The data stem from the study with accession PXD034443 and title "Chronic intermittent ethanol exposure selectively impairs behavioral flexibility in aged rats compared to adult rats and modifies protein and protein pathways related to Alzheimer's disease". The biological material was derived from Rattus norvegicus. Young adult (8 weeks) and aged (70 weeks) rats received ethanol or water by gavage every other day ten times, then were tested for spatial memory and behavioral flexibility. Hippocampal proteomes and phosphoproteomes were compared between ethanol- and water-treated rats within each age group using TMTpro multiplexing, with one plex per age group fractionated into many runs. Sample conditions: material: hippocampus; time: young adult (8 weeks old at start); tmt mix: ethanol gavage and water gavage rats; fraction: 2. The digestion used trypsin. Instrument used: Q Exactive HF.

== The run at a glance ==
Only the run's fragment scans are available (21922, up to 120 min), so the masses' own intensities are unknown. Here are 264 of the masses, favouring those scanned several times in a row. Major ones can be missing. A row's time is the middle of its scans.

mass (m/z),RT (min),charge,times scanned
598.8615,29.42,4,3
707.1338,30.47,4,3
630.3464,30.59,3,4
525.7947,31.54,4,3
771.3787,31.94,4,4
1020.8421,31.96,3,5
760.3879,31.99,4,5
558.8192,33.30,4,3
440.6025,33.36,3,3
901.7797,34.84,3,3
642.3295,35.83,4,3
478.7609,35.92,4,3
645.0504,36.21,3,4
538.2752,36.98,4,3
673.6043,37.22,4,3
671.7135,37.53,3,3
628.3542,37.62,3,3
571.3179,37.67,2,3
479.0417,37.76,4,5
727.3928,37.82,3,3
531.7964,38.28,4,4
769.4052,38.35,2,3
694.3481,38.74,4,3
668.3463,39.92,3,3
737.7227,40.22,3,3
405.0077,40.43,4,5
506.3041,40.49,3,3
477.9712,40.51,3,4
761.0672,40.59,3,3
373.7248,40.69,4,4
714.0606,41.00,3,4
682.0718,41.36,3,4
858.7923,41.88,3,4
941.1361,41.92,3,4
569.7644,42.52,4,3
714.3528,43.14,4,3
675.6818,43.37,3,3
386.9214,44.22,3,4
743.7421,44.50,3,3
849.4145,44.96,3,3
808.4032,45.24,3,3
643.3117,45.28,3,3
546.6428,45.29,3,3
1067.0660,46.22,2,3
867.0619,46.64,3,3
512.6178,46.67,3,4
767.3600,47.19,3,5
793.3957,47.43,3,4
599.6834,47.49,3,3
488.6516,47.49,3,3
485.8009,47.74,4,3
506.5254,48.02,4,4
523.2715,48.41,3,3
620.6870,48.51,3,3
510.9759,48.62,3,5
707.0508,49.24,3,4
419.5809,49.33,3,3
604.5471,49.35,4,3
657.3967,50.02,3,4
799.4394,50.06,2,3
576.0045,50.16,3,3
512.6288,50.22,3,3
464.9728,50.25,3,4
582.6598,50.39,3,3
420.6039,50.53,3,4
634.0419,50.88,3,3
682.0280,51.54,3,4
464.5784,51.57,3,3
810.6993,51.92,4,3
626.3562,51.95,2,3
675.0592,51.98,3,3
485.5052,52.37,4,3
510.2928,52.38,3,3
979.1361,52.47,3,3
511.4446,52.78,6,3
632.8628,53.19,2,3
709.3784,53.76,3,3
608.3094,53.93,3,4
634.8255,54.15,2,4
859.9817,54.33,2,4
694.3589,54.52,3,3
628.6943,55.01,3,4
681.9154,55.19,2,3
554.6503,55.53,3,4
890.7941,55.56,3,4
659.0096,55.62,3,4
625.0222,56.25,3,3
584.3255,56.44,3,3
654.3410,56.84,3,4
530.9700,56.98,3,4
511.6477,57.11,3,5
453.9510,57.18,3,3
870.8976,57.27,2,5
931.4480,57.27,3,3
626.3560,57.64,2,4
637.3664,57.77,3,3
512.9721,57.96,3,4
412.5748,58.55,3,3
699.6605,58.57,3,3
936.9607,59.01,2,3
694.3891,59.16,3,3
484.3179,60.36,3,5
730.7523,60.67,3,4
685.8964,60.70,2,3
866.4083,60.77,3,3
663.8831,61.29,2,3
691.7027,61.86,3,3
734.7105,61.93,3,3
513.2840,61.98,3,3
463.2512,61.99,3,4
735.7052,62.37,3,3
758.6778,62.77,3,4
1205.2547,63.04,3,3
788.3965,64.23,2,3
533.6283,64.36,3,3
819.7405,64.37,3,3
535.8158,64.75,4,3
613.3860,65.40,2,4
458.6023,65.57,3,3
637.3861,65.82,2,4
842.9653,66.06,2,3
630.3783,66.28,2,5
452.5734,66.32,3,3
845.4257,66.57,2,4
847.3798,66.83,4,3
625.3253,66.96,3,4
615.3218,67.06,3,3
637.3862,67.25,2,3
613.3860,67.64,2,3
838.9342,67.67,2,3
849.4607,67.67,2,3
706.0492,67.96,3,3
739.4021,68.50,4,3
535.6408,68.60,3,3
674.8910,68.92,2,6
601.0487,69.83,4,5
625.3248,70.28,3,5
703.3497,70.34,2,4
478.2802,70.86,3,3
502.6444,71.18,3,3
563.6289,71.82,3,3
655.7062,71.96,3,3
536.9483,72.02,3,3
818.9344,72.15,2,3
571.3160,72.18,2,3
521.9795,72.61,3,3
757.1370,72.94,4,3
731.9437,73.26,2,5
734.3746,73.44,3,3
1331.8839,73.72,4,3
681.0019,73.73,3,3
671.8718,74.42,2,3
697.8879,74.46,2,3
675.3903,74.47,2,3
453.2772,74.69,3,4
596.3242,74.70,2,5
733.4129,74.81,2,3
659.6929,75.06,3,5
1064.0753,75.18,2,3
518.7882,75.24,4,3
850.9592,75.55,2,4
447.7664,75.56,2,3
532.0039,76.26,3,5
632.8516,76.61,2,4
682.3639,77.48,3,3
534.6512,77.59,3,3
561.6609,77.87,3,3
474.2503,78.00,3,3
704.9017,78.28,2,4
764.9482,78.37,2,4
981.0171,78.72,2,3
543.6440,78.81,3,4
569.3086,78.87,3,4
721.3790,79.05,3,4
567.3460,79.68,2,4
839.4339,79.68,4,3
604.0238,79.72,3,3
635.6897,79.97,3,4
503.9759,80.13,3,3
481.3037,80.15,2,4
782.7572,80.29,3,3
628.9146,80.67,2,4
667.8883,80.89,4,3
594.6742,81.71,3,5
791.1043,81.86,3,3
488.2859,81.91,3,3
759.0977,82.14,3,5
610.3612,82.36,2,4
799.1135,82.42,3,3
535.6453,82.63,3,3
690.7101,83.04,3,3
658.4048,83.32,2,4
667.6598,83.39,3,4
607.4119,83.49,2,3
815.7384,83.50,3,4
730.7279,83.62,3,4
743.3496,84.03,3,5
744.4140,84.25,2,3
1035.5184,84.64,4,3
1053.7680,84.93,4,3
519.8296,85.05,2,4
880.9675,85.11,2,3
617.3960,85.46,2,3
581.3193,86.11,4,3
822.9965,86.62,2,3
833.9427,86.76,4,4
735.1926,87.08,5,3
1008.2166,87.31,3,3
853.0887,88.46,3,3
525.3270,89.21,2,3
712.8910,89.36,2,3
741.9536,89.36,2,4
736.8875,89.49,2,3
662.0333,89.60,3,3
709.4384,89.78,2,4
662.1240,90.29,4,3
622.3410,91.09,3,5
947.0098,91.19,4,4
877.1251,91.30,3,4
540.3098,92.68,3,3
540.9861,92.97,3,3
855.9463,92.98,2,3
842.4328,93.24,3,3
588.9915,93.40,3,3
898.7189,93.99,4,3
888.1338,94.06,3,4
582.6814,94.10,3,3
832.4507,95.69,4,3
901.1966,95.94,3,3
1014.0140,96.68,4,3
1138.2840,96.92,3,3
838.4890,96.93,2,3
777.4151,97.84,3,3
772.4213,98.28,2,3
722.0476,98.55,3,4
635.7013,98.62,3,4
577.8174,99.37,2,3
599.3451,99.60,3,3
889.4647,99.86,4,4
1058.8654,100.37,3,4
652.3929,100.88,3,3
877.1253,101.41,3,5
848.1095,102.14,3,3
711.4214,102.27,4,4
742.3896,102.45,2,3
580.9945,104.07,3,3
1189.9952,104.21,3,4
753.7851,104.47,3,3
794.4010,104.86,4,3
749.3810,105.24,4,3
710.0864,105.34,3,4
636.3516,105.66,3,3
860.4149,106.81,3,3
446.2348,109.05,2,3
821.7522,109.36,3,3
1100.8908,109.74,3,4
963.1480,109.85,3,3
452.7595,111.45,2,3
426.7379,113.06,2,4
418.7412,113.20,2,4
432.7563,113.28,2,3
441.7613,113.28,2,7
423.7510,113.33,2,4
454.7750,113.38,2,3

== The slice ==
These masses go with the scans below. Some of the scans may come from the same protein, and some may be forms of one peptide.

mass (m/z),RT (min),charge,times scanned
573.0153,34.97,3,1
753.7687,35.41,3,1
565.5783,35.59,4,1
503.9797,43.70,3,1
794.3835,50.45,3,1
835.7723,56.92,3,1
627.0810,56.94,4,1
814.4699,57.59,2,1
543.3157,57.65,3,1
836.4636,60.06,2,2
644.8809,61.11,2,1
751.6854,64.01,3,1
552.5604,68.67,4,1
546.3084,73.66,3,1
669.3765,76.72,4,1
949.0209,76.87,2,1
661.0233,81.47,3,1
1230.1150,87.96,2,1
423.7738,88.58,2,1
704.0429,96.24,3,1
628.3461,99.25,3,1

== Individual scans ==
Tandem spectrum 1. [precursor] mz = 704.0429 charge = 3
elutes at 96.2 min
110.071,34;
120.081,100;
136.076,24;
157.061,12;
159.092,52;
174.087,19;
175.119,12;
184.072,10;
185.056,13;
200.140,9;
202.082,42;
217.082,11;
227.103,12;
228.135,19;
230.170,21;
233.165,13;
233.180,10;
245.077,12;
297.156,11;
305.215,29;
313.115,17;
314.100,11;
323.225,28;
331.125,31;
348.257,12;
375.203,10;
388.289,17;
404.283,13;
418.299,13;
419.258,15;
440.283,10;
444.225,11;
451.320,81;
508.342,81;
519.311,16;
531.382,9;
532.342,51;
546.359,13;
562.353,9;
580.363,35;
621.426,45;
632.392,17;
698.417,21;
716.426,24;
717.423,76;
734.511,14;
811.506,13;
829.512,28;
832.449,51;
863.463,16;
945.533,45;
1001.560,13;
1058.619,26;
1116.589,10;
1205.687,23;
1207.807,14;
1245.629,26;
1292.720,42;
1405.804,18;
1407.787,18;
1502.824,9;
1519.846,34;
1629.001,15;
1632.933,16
Ranked matches: {"NSEFINLSFLLDHEK[+304.2071]": "99%"}
Fragment ions: 110.071 = imm H | 120.081 = imm F | 174.087 = a2 | 184.072 = b2-H2O | 185.056 = b2-NH3 | 200.140 = int IN-CO | 202.082 = b2 | 217.082 = int SE | 228.135 = int IN | 305.215 = tag ion | 313.115 = b3-H2O | 314.100 = b3-NH3 | 331.125 = b3 | 375.203 = int FIN | 451.320 = y1 | 562.353 = y2-H2O | 580.363 = y2 | 717.423 = y3 | 832.449 = y4 | 945.533 = y5 | 1058.619 = y6 | 1205.687 = y7 | 1292.720 = y8 | 1405.804 = y9 | 1502.824 = y10-NH3 | 1519.846 = y10 | 1632.933 = y11

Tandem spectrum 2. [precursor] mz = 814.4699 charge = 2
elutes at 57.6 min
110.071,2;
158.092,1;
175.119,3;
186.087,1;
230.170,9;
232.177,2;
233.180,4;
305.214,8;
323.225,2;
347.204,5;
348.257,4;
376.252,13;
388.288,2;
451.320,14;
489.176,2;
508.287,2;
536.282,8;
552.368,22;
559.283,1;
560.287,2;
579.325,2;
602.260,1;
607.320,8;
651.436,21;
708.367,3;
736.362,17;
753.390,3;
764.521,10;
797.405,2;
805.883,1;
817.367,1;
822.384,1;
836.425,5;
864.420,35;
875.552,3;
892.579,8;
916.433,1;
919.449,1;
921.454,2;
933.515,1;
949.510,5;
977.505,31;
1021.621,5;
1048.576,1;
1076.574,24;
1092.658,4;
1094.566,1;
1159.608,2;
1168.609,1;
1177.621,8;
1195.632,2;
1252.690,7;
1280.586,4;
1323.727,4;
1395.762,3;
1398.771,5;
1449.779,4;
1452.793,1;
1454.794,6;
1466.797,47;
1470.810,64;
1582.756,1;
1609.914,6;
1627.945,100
Ranked matches: {"[+304.2071]-AC[+57.0215]AEQIVTK[+304.2071]": "99%"}
Fragment ions: 305.214 = tag ion | 348.257 = a1 | 376.252 = b1 | 451.320 = y1 | 489.176 = int C[+57.0215]AEQ | 508.287 = a2 | 536.282 = b2 | 552.368 = y2 | 579.325 = a3 | 607.320 = b3 | 651.436 = y3 | 708.367 = a4 | 736.362 = b4 | 764.521 = y4 | 836.425 = a5 | 864.420 = b5 | 875.552 = y5-NH3 | 892.579 = y5 | 949.510 = a6 | 977.505 = b6 | 1021.621 = y6 | 1048.576 = a7 | 1076.574 = b7 | 1092.658 = y7 | 1159.608 = b8-H2O | 1177.621 = b8 | 1252.690 = y8

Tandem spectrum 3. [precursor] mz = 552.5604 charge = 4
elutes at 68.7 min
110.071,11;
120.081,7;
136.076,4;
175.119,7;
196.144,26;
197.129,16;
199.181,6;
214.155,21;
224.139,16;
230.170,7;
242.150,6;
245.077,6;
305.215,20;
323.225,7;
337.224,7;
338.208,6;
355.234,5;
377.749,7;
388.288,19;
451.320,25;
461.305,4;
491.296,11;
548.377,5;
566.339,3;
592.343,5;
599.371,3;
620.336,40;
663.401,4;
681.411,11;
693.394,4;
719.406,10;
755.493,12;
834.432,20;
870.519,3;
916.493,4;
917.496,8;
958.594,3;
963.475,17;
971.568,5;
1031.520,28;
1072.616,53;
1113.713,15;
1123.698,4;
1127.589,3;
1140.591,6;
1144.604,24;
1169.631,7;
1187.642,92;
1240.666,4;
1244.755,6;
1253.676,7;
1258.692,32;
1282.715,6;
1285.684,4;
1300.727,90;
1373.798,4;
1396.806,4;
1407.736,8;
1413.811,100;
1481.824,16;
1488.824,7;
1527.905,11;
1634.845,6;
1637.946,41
Ranked matches: {"[+304.2071]-WEVDEMK[+304.2071]ETK[+304.2071]": "99%"}
Fragment ions: 305.215 = tag ion | 451.320 = y1 | 491.296 = b1 | 592.343 = a2 | 620.336 = b2 | 663.401 = y3-H2O | 681.411 = y3 | 719.406 = b3 | 834.432 = b4 | 963.475 = b5 | 1113.713 = y4 | 1244.755 = y5 | 1373.798 = y6 | 1488.824 = y7

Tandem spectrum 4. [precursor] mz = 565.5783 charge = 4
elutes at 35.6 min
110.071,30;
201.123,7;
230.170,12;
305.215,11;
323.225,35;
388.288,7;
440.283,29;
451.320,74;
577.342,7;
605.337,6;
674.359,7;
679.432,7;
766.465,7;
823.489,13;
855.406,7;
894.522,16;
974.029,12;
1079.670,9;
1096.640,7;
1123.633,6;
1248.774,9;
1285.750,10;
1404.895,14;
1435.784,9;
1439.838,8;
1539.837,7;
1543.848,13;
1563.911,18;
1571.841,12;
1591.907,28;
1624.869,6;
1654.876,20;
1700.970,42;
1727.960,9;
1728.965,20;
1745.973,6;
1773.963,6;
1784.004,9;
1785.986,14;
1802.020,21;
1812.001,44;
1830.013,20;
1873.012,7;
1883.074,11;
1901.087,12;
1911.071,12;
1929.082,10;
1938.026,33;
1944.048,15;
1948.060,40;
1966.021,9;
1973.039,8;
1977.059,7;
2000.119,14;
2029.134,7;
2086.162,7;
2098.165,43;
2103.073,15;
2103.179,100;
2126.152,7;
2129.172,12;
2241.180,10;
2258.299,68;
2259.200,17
Ranked matches: {"[+304.2071]-EEYEGPNK[+304.2071]K[+304.2071]PR": "60%"}
Fragment ions: 305.215 = tag ion | 855.406 = b4 | 1404.895 = y7

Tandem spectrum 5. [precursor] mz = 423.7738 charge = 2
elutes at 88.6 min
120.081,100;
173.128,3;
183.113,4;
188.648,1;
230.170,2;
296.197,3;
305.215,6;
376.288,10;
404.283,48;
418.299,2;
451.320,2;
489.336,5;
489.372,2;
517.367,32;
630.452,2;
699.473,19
Ranked matches: unidentified

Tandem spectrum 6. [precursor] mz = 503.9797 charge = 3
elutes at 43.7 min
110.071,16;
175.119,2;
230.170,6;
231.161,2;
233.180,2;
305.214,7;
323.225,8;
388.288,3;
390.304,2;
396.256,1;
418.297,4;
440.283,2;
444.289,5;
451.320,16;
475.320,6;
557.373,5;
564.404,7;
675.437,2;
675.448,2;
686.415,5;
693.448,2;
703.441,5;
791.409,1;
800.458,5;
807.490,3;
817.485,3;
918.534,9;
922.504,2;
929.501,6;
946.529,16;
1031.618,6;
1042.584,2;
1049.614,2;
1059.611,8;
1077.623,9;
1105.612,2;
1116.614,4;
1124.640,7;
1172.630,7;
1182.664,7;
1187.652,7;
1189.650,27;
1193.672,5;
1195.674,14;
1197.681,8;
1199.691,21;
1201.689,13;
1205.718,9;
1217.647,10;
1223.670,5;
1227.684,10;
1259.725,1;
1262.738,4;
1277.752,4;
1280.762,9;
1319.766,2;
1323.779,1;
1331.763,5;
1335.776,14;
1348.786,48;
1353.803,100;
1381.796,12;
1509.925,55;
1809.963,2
Ranked matches: {"[+304.2071]-RVEQEIK[+304.2071]": "55%"}
Fragment ions: 231.161 = b1++ | 305.214 = tag ion | 451.320 = y1 | 564.404 = y2 | 675.437 = y3-H2O | 693.448 = y3 | 800.458 = b4-NH3 | 817.485 = b4 | 918.534 = a5 | 929.501 = b5-NH3 | 946.529 = b5 | 1031.618 = a6 | 1042.584 = b6-NH3 | 1049.614 = y6 | 1059.611 = b6 | 1509.925 = prec

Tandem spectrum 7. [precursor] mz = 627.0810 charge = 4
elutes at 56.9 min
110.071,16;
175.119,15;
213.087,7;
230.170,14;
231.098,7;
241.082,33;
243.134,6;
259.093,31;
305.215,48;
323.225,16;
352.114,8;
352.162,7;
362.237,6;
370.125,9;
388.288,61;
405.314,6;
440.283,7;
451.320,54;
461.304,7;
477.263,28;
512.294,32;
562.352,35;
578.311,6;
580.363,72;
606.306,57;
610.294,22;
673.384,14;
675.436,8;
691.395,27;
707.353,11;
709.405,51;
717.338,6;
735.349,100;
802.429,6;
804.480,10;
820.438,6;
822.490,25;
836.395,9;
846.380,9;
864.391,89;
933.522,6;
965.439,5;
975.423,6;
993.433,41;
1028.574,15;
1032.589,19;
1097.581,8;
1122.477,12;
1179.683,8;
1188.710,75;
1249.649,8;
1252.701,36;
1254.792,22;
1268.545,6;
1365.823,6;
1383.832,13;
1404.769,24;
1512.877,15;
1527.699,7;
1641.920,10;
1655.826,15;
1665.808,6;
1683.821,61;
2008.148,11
Ranked matches: {"[+304.2071]-GDEEEEEEK[+304.2071]LEEK[+304.2071]": "99%"}
Fragment ions: 231.098 = int EE-CO | 241.082 = int EE-H2O | 243.134 = int LE | 259.093 = int EE | 305.215 = tag ion | 362.237 = b1 | 451.320 = y1 | 477.263 = b2 | 562.352 = y2-H2O | 578.311 = a3 | 580.363 = y2 | 606.306 = b3 | 675.436 = int EK[+304.2071]L | 691.395 = y3-H2O | 707.353 = a4 | 709.405 = y3 | 717.338 = b4-H2O | 735.349 = b4 | 804.480 = y4-H2O | 820.438 = int EEEK[+304.2071] | 822.490 = y4 | 836.395 = a5 | 846.380 = b5-H2O | 864.391 = b5 | 965.439 = a6 | 975.423 = b6-H2O | 993.433 = b6 | 1122.477 = b7 | 1254.792 = y5 | 1365.823 = y6-H2O | 1383.832 = y6 | 1512.877 = y7 | 1641.920 = y8 | 1655.826 = a9 | 1665.808 = b9-H2O | 1683.821 = b9

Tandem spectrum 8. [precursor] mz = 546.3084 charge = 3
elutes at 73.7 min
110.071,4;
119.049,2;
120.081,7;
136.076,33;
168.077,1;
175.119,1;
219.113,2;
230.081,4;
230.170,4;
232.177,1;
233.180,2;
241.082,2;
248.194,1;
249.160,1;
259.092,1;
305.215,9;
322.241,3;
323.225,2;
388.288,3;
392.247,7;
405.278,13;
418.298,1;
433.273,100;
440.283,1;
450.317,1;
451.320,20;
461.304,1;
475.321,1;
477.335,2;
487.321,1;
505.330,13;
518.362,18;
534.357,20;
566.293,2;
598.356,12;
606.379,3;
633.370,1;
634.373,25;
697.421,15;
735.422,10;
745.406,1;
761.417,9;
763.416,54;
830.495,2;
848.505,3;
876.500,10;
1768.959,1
Ranked matches: {"[+304.2071]-SLEEIYM[+15.9949]K[+304.2071]": "99%"}
Fragment ions: 136.076 = imm Y | 241.082 = int EE-H2O | 259.092 = int EE | 305.215 = tag ion | 392.247 = b1 | 451.320 = y1 | 477.335 = a2 | 487.321 = b2-H2O | 505.330 = b2 | 534.357 = y2-CH4SO | 598.356 = y2 | 606.379 = a3 | 634.373 = b3 | 697.421 = y3-CH4SO | 735.422 = a4 | 745.406 = b4-H2O | 761.417 = y3 | 763.416 = b4 | 848.505 = a5 | 876.500 = b5

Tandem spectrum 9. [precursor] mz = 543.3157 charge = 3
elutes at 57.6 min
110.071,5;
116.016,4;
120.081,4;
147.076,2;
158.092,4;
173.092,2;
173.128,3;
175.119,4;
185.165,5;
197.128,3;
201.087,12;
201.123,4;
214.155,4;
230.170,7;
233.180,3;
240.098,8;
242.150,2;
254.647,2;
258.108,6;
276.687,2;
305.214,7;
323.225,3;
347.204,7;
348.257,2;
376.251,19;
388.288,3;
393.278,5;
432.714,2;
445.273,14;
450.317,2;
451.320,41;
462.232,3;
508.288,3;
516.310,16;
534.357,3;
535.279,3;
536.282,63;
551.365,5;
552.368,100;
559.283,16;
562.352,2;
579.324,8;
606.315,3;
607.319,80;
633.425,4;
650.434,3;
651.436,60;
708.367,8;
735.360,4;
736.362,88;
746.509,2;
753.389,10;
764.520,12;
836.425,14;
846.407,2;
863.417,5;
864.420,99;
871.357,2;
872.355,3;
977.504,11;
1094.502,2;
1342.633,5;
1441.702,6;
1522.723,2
The same neutral mass as scan 2, at another charge and at about the same time. Recurring here: that scan's b3, b4, b5, b6, y1, y2, y3 and y4.
Ranked matches: {"[+304.2071]-AC[+57.0215]AEQIVTK[+304.2071]": "99%"}
Fragment ions: 173.092 = int AE-CO | 173.128 = int VT-CO | 201.087 = int AE | 201.123 = int VT | 214.155 = int QI-CO | 240.098 = int EQ-H2O | 242.150 = int QI | 258.108 = int EQ | 276.687 = y2++ | 305.214 = tag ion | 348.257 = a1 | 376.251 = b1 | 451.320 = y1 | 508.288 = a2 | 534.357 = y2-H2O | 536.282 = b2 | 552.368 = y2 | 579.324 = a3 | 607.319 = b3 | 633.425 = y3-H2O | 651.436 = y3 | 708.367 = a4 | 736.362 = b4 | 746.509 = y4-H2O | 764.520 = y4 | 836.425 = a5 | 846.407 = b5-H2O | 864.420 = b5 | 977.504 = b6

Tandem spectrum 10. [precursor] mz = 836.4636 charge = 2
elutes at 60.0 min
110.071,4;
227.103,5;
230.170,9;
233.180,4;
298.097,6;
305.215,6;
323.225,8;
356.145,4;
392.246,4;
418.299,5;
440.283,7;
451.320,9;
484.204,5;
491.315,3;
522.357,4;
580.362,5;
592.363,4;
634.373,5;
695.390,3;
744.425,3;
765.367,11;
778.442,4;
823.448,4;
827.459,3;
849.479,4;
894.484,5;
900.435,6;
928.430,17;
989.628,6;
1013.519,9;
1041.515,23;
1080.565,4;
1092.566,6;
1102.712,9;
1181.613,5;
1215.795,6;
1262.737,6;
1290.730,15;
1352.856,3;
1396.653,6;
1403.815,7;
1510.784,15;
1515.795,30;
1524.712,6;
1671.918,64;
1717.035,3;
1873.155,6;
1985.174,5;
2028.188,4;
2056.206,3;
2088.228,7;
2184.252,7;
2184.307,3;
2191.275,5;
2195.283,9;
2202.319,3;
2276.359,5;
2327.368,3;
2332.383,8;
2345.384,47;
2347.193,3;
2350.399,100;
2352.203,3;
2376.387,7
Ranked matches: {"[+304.2071]-SVTWAQN[+0.9840]EK[+304.2071]": "90%"}
Fragment ions: 305.215 = tag ion | 392.246 = b1 | 451.320 = y1 | 491.315 = b2 | 580.362 = y2 | 592.363 = b3 | 695.390 = y3 | 778.442 = b4 | 823.448 = y4 | 827.459 = prec-H2O++ | 849.479 = b5 | 894.484 = y5 | 1080.565 = y6 | 1092.566 = b7 | 1181.613 = y7 | 1671.918 = prec

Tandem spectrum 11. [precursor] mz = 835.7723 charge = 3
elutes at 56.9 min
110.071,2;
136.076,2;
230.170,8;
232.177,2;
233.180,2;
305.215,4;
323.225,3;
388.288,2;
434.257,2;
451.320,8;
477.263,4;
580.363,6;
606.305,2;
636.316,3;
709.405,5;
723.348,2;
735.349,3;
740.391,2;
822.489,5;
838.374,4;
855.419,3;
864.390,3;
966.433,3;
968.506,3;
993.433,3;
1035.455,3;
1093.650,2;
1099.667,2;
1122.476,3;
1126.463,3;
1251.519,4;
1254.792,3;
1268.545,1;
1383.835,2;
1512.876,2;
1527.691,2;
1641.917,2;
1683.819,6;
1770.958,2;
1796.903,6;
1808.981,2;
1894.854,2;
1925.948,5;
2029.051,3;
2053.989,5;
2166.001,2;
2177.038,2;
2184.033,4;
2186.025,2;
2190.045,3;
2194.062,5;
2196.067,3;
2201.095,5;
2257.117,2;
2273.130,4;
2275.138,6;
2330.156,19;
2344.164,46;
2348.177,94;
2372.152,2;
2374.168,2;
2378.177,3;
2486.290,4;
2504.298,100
Same neutral mass as scan 7, in a different charge state and at about the same time. The peaks in common include scan 7's y1, y2, y3, y4, y5, y6, y7 and y8.
Ranked matches: {"[+304.2071]-GDEEEEEEK[+304.2071]LEEK[+304.2071]": "99%"}
Fragment ions: 305.215 = tag ion | 451.320 = y1 | 477.263 = b2 | 580.363 = y2 | 606.305 = b3 | 709.405 = y3 | 735.349 = b4 | 822.489 = y4 | 864.390 = b5 | 993.433 = b6 | 1122.476 = b7 | 1251.519 = b8 | 1254.792 = y5 | 1383.835 = y6 | 1512.876 = y7 | 1641.917 = y8 | 1683.819 = b9 | 1770.958 = y9 | 1796.903 = b10 | 1925.948 = b11 | 2029.051 = y11

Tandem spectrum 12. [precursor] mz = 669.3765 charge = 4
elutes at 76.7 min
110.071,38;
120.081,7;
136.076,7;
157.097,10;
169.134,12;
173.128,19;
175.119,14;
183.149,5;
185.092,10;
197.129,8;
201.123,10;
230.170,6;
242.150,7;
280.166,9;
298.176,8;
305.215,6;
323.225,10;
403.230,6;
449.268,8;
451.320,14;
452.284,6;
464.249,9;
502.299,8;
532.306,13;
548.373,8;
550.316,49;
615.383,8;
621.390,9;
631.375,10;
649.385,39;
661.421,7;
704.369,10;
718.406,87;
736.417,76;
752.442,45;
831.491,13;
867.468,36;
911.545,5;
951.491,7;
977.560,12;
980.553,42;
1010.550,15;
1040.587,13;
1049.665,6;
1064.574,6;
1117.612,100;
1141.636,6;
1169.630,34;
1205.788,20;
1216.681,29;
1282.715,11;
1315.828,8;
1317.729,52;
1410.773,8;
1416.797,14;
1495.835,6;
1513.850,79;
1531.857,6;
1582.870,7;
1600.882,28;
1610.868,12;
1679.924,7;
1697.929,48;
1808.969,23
Ranked matches: {"[+304.2071]-GSTVSLQPSPVTVHIDHLVVER": "99%"}
Fragment ions: 110.071 = imm H | 157.097 = int PS-CO | 169.134 = int PV-CO | 173.128 = int TV-CO | 175.119 = y1 | 185.092 = int PS | 197.129 = int PV | 201.123 = int TV | 242.150 = int LQ | 280.166 = int PVT-H2O | 298.176 = int PVT | 305.215 = tag ion | 403.230 = y3 | 449.268 = b2 | 502.299 = y4 | 532.306 = b3-H2O | 550.316 = b3 | 615.383 = y5 | 621.390 = a4 | 631.375 = b4-H2O | 649.385 = b4 | 718.406 = b5-H2O | 736.417 = b5 | 752.442 = y6 | 831.491 = b6-H2O | 867.468 = y7 | 977.560 = b7 | 980.553 = y8 | 1117.612 = y9 | 1216.681 = y10 | 1317.729 = y11 | 1416.797 = y12 | 1495.835 = y13-H2O | 1513.850 = y13 | 1582.870 = y14-H2O | 1600.882 = y14 | 1679.924 = y15-H2O | 1697.929 = y15 | 1808.969 = y16-NH3

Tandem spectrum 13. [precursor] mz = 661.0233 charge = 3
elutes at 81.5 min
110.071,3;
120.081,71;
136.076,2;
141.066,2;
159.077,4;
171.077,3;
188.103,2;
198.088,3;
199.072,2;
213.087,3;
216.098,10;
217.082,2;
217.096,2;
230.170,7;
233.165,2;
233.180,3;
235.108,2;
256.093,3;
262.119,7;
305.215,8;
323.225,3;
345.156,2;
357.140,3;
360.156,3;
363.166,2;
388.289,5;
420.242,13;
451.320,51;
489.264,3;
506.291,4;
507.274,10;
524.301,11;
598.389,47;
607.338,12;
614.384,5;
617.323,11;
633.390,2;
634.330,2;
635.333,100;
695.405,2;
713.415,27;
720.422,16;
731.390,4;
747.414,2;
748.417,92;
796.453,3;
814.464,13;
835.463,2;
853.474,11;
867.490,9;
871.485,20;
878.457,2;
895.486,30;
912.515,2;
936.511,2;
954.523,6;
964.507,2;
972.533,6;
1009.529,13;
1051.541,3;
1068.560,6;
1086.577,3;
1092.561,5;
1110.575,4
Ranked matches: {"[+304.2071]-DSQLFNTGTDFK[+304.2071]": "99%"}
Fragment ions: 120.081 = imm F | 141.066 = int TG-H2O | 159.077 = int TG | 188.103 = int SQ-CO | 198.088 = int SQ-H2O | 199.072 = int TD-H2O | 216.098 = int SQ | 217.082 = int TD | 262.119 = int FN | 305.215 = tag ion | 345.156 = int FNT-H2O | 363.166 = int FNT | 420.242 = b1 | 451.320 = y1 | 489.264 = b2-H2O | 507.274 = b2 | 598.389 = y2 | 607.338 = a3 | 617.323 = y8++ | 635.333 = b3 | 695.405 = y3-H2O | 713.415 = y3 | 720.422 = a4 | 731.390 = b4-NH3 | 748.417 = b4 | 796.453 = y4-H2O | 814.464 = y4 | 853.474 = y5-H2O | 867.490 = a5 | 871.485 = y5 | 878.457 = b5-NH3 | 895.486 = b5 | 954.523 = y6-H2O | 972.533 = y6 | 1009.529 = b6 | 1068.560 = y7-H2O | 1086.577 = y7 | 1092.561 = b7-H2O | 1110.575 = b7

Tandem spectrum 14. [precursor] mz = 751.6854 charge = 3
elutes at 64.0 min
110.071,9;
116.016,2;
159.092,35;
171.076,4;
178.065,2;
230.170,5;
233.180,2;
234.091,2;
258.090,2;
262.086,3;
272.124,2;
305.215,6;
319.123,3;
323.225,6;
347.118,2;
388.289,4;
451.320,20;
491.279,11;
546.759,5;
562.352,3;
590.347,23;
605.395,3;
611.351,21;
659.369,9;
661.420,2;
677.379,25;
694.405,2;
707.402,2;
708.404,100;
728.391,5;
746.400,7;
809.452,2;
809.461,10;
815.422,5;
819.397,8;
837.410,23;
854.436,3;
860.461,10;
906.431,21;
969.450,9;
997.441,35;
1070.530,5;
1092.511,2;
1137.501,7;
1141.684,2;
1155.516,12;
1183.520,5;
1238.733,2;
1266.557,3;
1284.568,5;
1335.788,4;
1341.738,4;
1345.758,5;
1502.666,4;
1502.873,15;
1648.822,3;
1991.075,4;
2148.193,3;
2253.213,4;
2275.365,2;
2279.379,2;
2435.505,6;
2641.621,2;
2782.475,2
Ranked matches: {"[+304.2071]-GEVSC[+57.0215]C[+57.0215]WTC[+57.0215]TPC[+57.0215]K[+304.2071]": "99%"}
Fragment ions: 159.092 = imm W | 234.091 = int TC[+57.0215]-CO | 258.090 = int PC[+57.0215] | 262.086 = int TC[+57.0215] | 305.215 = tag ion | 319.123 = int C[+57.0215]W-CO | 347.118 = int C[+57.0215]W | 451.320 = y1 | 491.279 = b2 | 562.352 = a3 | 590.347 = b3 | 611.351 = y2 | 659.369 = b4-H2O | 677.379 = b4 | 708.404 = y3 | 809.452 = y4 | 819.397 = b5-H2O | 837.410 = b5 | 969.450 = a6 | 997.441 = b6 | 1070.530 = y6 | 1183.520 = b7 | 1266.557 = b8-H2O | 1284.568 = b8

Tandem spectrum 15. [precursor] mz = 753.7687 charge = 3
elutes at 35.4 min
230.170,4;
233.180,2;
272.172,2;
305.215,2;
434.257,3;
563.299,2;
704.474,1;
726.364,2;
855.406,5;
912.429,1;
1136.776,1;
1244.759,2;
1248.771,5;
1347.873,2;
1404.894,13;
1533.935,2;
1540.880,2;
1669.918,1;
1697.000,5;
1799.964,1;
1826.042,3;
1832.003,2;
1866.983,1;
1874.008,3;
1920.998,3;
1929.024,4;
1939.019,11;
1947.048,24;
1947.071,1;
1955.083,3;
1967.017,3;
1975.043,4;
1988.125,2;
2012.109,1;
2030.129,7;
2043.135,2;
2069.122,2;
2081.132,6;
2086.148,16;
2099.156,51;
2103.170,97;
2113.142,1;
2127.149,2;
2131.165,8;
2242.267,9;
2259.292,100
Ranked matches: {"[+304.2071]-EEYEGPNK[+304.2071]K[+304.2071]PR": "90%"}
Fragment ions: 272.172 = y2 | 305.215 = tag ion | 434.257 = b1 | 563.299 = b2 | 704.474 = y3 | 726.364 = b3 | 855.406 = b4 | 912.429 = b5 | 1136.776 = y4 | 1347.873 = y6 | 1404.894 = y7 | 1533.935 = y8 | 1697.000 = y9 | 1826.042 = y10 | 1988.125 = b9 | 2259.292 = prec

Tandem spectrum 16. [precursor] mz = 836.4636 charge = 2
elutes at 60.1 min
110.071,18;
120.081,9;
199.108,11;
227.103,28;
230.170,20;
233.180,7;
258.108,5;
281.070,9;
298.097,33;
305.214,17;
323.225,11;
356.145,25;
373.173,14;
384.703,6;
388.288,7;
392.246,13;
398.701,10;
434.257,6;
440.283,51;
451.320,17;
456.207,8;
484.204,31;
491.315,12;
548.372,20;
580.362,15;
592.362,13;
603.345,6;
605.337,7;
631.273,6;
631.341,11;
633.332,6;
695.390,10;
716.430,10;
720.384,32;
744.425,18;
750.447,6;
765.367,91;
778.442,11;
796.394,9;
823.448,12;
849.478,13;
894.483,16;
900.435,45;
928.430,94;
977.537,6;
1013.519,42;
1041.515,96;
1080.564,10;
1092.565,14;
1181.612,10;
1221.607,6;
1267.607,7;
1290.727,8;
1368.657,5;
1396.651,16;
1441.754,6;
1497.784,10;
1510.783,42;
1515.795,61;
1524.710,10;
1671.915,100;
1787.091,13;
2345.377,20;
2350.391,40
The same precursor as scan 10 and at about the same time. Recurring here: scan 10's b7, y1, y2, y3, y4, y5, y6 and y7.
Ranked matches: {"[+304.2071]-SVTWAQN[+0.9840]EK[+304.2071]": "90%"}
Fragment ions: 305.214 = tag ion | 392.246 = b1 | 451.320 = y1 | 491.315 = b2 | 580.362 = y2 | 592.362 = b3 | 695.390 = y3 | 750.447 = a4 | 778.442 = b4 | 823.448 = y4 | 849.478 = b5 | 894.483 = y5 | 977.537 = b6 | 1080.564 = y6 | 1092.565 = b7 | 1181.612 = y7 | 1221.607 = b8 | 1671.915 = prec

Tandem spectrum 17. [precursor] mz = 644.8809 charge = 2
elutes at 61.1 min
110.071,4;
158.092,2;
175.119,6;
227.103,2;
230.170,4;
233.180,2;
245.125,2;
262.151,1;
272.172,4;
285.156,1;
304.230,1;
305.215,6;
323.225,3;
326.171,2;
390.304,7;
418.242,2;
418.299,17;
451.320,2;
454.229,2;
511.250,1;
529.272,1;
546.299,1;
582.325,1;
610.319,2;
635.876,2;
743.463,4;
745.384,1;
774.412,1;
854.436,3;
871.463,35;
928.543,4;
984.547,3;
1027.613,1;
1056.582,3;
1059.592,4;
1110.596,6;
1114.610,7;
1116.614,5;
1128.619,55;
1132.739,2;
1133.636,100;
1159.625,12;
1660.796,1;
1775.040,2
Ranked matches: {"[+304.2071]-LPEVQGVSR": "99%"}
Fragment ions: 158.092 = y1-NH3 | 175.119 = y1 | 245.125 = y2-NH3 | 262.151 = y2 | 285.156 = int VQG | 305.215 = tag ion | 326.171 = int PEV | 390.304 = a1 | 418.242 = y4 | 418.299 = b1 | 454.229 = int PEVQ | 511.250 = int PEVQG | 529.272 = y5-NH3 | 546.299 = y5 | 610.319 = int PEVQGV | 635.876 = prec-H2O++ | 743.463 = b4 | 774.412 = y7 | 854.436 = y8-NH3 | 871.463 = y8 | 928.543 = b6 | 1027.613 = b7

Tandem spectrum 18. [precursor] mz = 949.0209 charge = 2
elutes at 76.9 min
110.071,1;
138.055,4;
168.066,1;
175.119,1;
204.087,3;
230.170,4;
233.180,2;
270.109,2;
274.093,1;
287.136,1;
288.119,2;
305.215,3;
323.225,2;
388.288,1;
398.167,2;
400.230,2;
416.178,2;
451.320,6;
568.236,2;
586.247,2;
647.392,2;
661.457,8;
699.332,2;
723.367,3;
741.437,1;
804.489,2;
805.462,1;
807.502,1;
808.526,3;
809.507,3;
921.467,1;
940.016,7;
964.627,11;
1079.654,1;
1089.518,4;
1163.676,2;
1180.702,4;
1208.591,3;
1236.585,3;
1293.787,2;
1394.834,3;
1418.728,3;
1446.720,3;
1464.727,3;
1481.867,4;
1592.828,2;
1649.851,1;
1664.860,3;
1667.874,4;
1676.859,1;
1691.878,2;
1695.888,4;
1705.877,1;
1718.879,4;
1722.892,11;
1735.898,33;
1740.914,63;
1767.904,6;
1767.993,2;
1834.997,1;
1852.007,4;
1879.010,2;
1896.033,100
Ranked matches: {"[+42.0106]-SGTQSTITDRFPLK[+304.2071]": "99%"}
Fragment ions: 270.109 = b3-H2O | 287.136 = int GTQ | 288.119 = b3 | 305.215 = tag ion | 398.167 = b4-H2O | 416.178 = b4 | 451.320 = y1 | 586.247 = b6-H2O | 647.392 = y8++ | 661.457 = y3 | 699.332 = b7-H2O | 741.437 = y10++ | 805.462 = y11++ | 808.526 = y4 | 940.016 = prec-H2O++ | 964.627 = y5 | 1079.654 = y6 | 1089.518 = b10 | 1163.676 = y7-NH3 | 1180.702 = y7 | 1208.591 = a11 | 1236.585 = b11 | 1293.787 = y8 | 1394.834 = y9 | 1418.728 = a13 | 1446.720 = b13 | 1481.867 = y10 | 1767.993 = y13

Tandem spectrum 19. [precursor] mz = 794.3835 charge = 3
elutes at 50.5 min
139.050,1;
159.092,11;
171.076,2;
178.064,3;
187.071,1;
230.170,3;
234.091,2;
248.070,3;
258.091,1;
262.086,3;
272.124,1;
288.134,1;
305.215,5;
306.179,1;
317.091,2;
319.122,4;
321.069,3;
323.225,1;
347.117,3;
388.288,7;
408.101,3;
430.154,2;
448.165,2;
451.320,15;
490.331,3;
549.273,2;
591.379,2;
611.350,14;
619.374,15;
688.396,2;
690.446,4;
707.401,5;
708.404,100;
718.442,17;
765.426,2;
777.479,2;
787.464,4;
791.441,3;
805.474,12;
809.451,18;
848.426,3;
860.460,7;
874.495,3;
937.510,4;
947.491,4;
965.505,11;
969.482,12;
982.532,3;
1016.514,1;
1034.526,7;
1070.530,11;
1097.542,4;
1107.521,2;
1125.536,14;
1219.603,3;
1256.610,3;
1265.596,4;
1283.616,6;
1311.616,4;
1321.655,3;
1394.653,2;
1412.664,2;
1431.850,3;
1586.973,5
Against scan 14, the neutral mass is about 128.09 Da heavier. Shared peaks include scan 14's y1, y2, y3, y4 and y6. Shifted by that mass: scan 14's b2 to 619.374 (b3 here), b3 to 718.442 (b4 here), b4 to 805.474 (b5 here), b5 to 965.505 (b6 here), b6 to 1125.536 (b7 here).
Ranked matches: {"K[+304.2071]GEVSC[+57.0215]C[+57.0215]WTC[+57.0215]TPC[+57.0215]K[+304.2071]": "90%", "[+304.2071]-KGEVSC[+57.0215]C[+57.0215]WTC[+57.0215]TPC[+57.0215]K[+304.2071]": "5%"}
Too few site-determining ions to place the modification firmly.
Fragment ions for the leading candidate: 159.092 = imm W | 187.071 = int GE | 234.091 = int TC[+57.0215]-CO | 248.070 = int SC[+57.0215] | 258.091 = int PC[+57.0215] | 262.086 = int TC[+57.0215] | 288.134 = int WT | 305.215 = tag ion | 306.179 = y2++ | 319.122 = int C[+57.0215]W-CO | 321.069 = int C[+57.0215]C[+57.0215] | 347.117 = int C[+57.0215]W | 408.101 = int SC[+57.0215]C[+57.0215] | 430.154 = int C[+57.0215]WT-H2O | 448.165 = int C[+57.0215]WT | 451.320 = y1 | 490.331 = b2 | 591.379 = a3 | 611.350 = y2 | 619.374 = b3 | 690.446 = a4 | 708.404 = y3 | 718.442 = b4 | 777.479 = a5 | 787.464 = b5-H2O | 791.441 = y4-H2O | 805.474 = b5 | 809.451 = y4 | 937.510 = a6 | 947.491 = b6-H2O | 965.505 = b6 | 969.482 = y5 | 1070.530 = y6 | 1097.542 = a7 | 1107.521 = b7-H2O | 1125.536 = b7 | 1256.610 = y7 | 1283.616 = a8 | 1311.616 = b8 | 1394.653 = b9-H2O | 1412.664 = b9

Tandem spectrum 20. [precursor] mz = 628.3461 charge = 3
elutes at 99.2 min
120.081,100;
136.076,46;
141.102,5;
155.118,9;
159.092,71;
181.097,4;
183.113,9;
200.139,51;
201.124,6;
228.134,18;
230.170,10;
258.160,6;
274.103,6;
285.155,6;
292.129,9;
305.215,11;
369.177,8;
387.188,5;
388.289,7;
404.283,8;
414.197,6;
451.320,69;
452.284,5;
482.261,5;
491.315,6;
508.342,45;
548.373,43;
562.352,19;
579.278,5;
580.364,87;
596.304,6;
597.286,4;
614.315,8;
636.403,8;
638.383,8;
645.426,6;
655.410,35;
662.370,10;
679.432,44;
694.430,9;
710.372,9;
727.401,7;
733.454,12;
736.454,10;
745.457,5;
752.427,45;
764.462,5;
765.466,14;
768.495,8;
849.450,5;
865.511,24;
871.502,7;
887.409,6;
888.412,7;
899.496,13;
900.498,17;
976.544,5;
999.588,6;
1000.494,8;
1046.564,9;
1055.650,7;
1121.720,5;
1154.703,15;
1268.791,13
Ranked matches: {"NIGESILYQWVEK[+304.2071]": "99%"}
Fragment ions: 136.076 = imm Y | 159.092 = imm W | 183.113 = int SI-H2O | 200.139 = a2 | 201.124 = int SI | 228.134 = b2 | 274.103 = int GES | 285.155 = b3 | 292.129 = int YQ | 305.215 = tag ion | 387.188 = int IGES | 414.197 = b4 | 451.320 = y1 | 562.352 = y2-H2O | 580.364 = y2 | 596.304 = b6-H2O | 597.286 = b6-NH3 | 614.315 = b6 | 679.432 = y3 | 710.372 = b7-NH3 | 727.401 = b7 | 865.511 = y4 | 976.544 = y5-NH3

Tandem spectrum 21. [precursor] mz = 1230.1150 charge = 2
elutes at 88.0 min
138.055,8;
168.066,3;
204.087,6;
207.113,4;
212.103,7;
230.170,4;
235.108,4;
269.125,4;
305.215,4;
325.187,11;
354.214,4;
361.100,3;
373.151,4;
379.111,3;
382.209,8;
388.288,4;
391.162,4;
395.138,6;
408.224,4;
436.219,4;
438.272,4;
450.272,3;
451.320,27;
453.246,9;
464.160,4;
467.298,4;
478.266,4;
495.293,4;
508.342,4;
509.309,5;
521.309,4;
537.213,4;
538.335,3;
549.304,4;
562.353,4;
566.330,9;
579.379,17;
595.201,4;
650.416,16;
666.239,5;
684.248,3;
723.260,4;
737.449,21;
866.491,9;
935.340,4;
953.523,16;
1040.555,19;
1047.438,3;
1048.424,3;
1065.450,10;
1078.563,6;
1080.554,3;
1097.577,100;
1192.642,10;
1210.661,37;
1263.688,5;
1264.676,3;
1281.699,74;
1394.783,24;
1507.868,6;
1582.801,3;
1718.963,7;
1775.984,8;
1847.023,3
Ranked matches: {"SFC[+57.0215]SMAGPNLIAIGSSESAQK[+304.2071]": "99%"}
Fragment ions: 207.113 = a2 | 212.103 = int PN | 235.108 = b2 | 269.125 = int GPN | 305.215 = tag ion | 325.187 = int PNL | 361.100 = int C[+57.0215]SM-H2O | 379.111 = int C[+57.0215]SM | 382.209 = int GPNL | 395.138 = b3 | 438.272 = int PNLI | 451.320 = y1 | 464.160 = b4-H2O | 509.309 = int PNLIA | 562.353 = y2-NH3 | 579.379 = y2 | 595.201 = b5-H2O | 650.416 = y3 | 666.239 = b6-H2O | 684.248 = b6 | 723.260 = b7-H2O | 737.449 = y4 | 866.491 = y5 | 935.340 = b9-NH3 | 953.523 = y6 | 1040.555 = y7 | 1047.438 = b10-H2O | 1048.424 = b10-NH3 | 1065.450 = b10 | 1080.554 = y8-NH3 | 1097.577 = y8 | 1192.642 = y9-H2O | 1210.661 = y9 | 1263.688 = y10-H2O | 1264.676 = y10-NH3 | 1281.699 = y10 | 1394.783 = y11 | 1507.868 = y12 | 1718.963 = y14 | 1775.984 = y15 | 1847.023 = y16

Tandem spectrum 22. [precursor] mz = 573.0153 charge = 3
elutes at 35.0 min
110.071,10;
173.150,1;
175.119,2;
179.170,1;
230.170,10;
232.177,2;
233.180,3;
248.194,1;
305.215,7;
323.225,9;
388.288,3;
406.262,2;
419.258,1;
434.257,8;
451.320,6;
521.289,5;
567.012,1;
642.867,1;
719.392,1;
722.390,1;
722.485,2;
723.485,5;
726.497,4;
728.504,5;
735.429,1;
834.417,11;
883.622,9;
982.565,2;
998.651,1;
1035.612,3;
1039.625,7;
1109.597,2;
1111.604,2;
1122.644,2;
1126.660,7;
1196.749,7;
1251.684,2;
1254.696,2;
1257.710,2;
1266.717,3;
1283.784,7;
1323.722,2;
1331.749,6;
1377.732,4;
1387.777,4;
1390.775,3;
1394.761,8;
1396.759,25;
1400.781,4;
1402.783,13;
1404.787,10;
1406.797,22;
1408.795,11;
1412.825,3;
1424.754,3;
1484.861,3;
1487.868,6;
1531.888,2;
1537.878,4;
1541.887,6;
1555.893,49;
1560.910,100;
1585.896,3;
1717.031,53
Ranked matches: {"[+304.2071]-ESPTDK[+304.2071]K[+304.2071]": "90%"}
Fragment ions: 305.215 = tag ion | 406.262 = a1 | 434.257 = b1 | 451.320 = y1 | 521.289 = b2 | 567.012 = prec-H2O+++ | 719.392 = b4 | 834.417 = b5 | 883.622 = y2 | 998.651 = y3 | 1196.749 = y5 | 1266.717 = b6 | 1283.784 = y6 | 1717.031 = prec

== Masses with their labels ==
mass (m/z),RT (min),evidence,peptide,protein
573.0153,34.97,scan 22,[+304.2071]-ESPTDK[+304.2071]K[+304.2071],Arhgef12
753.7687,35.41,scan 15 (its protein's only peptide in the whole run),[+304.2071]-EEYEGPNK[+304.2071]K[+304.2071]PR,Sfpq (rests on one peptide)
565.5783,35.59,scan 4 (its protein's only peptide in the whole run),[+304.2071]-EEYEGPNK[+304.2071]K[+304.2071]PR (uncertain),"Sfpq, if the peptide is right (rests on one peptide)"
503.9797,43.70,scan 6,[+304.2071]-RVEQEIK[+304.2071] (uncertain),-
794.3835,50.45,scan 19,K[+304.2071]GEVSC[+57.0215]C[+57.0215]WTC[+57.0215]TPC[+57.0215]K[+304.2071] (site uncertain),Grm5
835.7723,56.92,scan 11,[+304.2071]-GDEEEEEEK[+304.2071]LEEK[+304.2071],Canx
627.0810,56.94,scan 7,[+304.2071]-GDEEEEEEK[+304.2071]LEEK[+304.2071],Canx
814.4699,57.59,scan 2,[+304.2071]-AC[+57.0215]AEQIVTK[+304.2071],Arhgef12
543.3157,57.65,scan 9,[+304.2071]-AC[+57.0215]AEQIVTK[+304.2071],Arhgef12
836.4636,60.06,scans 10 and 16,[+304.2071]-SVTWAQN[+0.9840]EK[+304.2071],Grm5
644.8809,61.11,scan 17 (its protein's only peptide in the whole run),[+304.2071]-LPEVQGVSR,Vps16 (rests on one peptide)
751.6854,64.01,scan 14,[+304.2071]-GEVSC[+57.0215]C[+57.0215]WTC[+57.0215]TPC[+57.0215]K[+304.2071],Grm5
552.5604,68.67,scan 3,[+304.2071]-WEVDEMK[+304.2071]ETK[+304.2071],Canx
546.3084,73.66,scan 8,[+304.2071]-SLEEIYM[+15.9949]K[+304.2071],Impact
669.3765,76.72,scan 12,[+304.2071]-GSTVSLQPSPVTVHIDHLVVER,Bltp3b
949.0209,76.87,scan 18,[+42.0106]-SGTQSTITDRFPLK[+304.2071],Arhgef12
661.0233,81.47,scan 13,[+304.2071]-DSQLFNTGTDFK[+304.2071],Bltp3b
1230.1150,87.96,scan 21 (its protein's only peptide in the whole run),SFC[+57.0215]SMAGPNLIAIGSSESAQK[+304.2071],Ddah1 (rests on one peptide)
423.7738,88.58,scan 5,not assigned,-
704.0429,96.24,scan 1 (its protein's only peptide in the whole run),NSEFINLSFLLDHEK[+304.2071],Sytl5 (rests on one peptide)
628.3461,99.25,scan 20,NIGESILYQWVEK[+304.2071],Impact

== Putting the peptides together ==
- Scans 2, 9, 18 and 22: 3 peptides of Rho guanine nucleotide exchange factor 12 (Arhgef12, Q5BMA6). These scans cover residues 2-15, 27-33 and 517-525 of its 1546 residues.
- Scans 3, 7 and 11: 2 peptides of Calnexin (Canx, P35565). These scans cover residues 105-114 and 538-550 of its 591 residues.
- Scans 8 and 20: 2 peptides of Protein IMPACT (Impact, Q5GFD9). These scans cover residues 88-108 of its 317 residues.
- Scans 10, 14, 16 and 19: 3 peptides of Metabotropic glutamate receptor 5 (Grm5, P31424). These scans cover residues 524-537 and 913-921 of its 1203 residues.
- Scans 12 and 13: 2 peptides of Similar to CG31653-PA, isoform CRA_a (Bltp3b, A6IFS5). These scans cover residues 1328-1349 and 1359-1370 of its 1467 residues.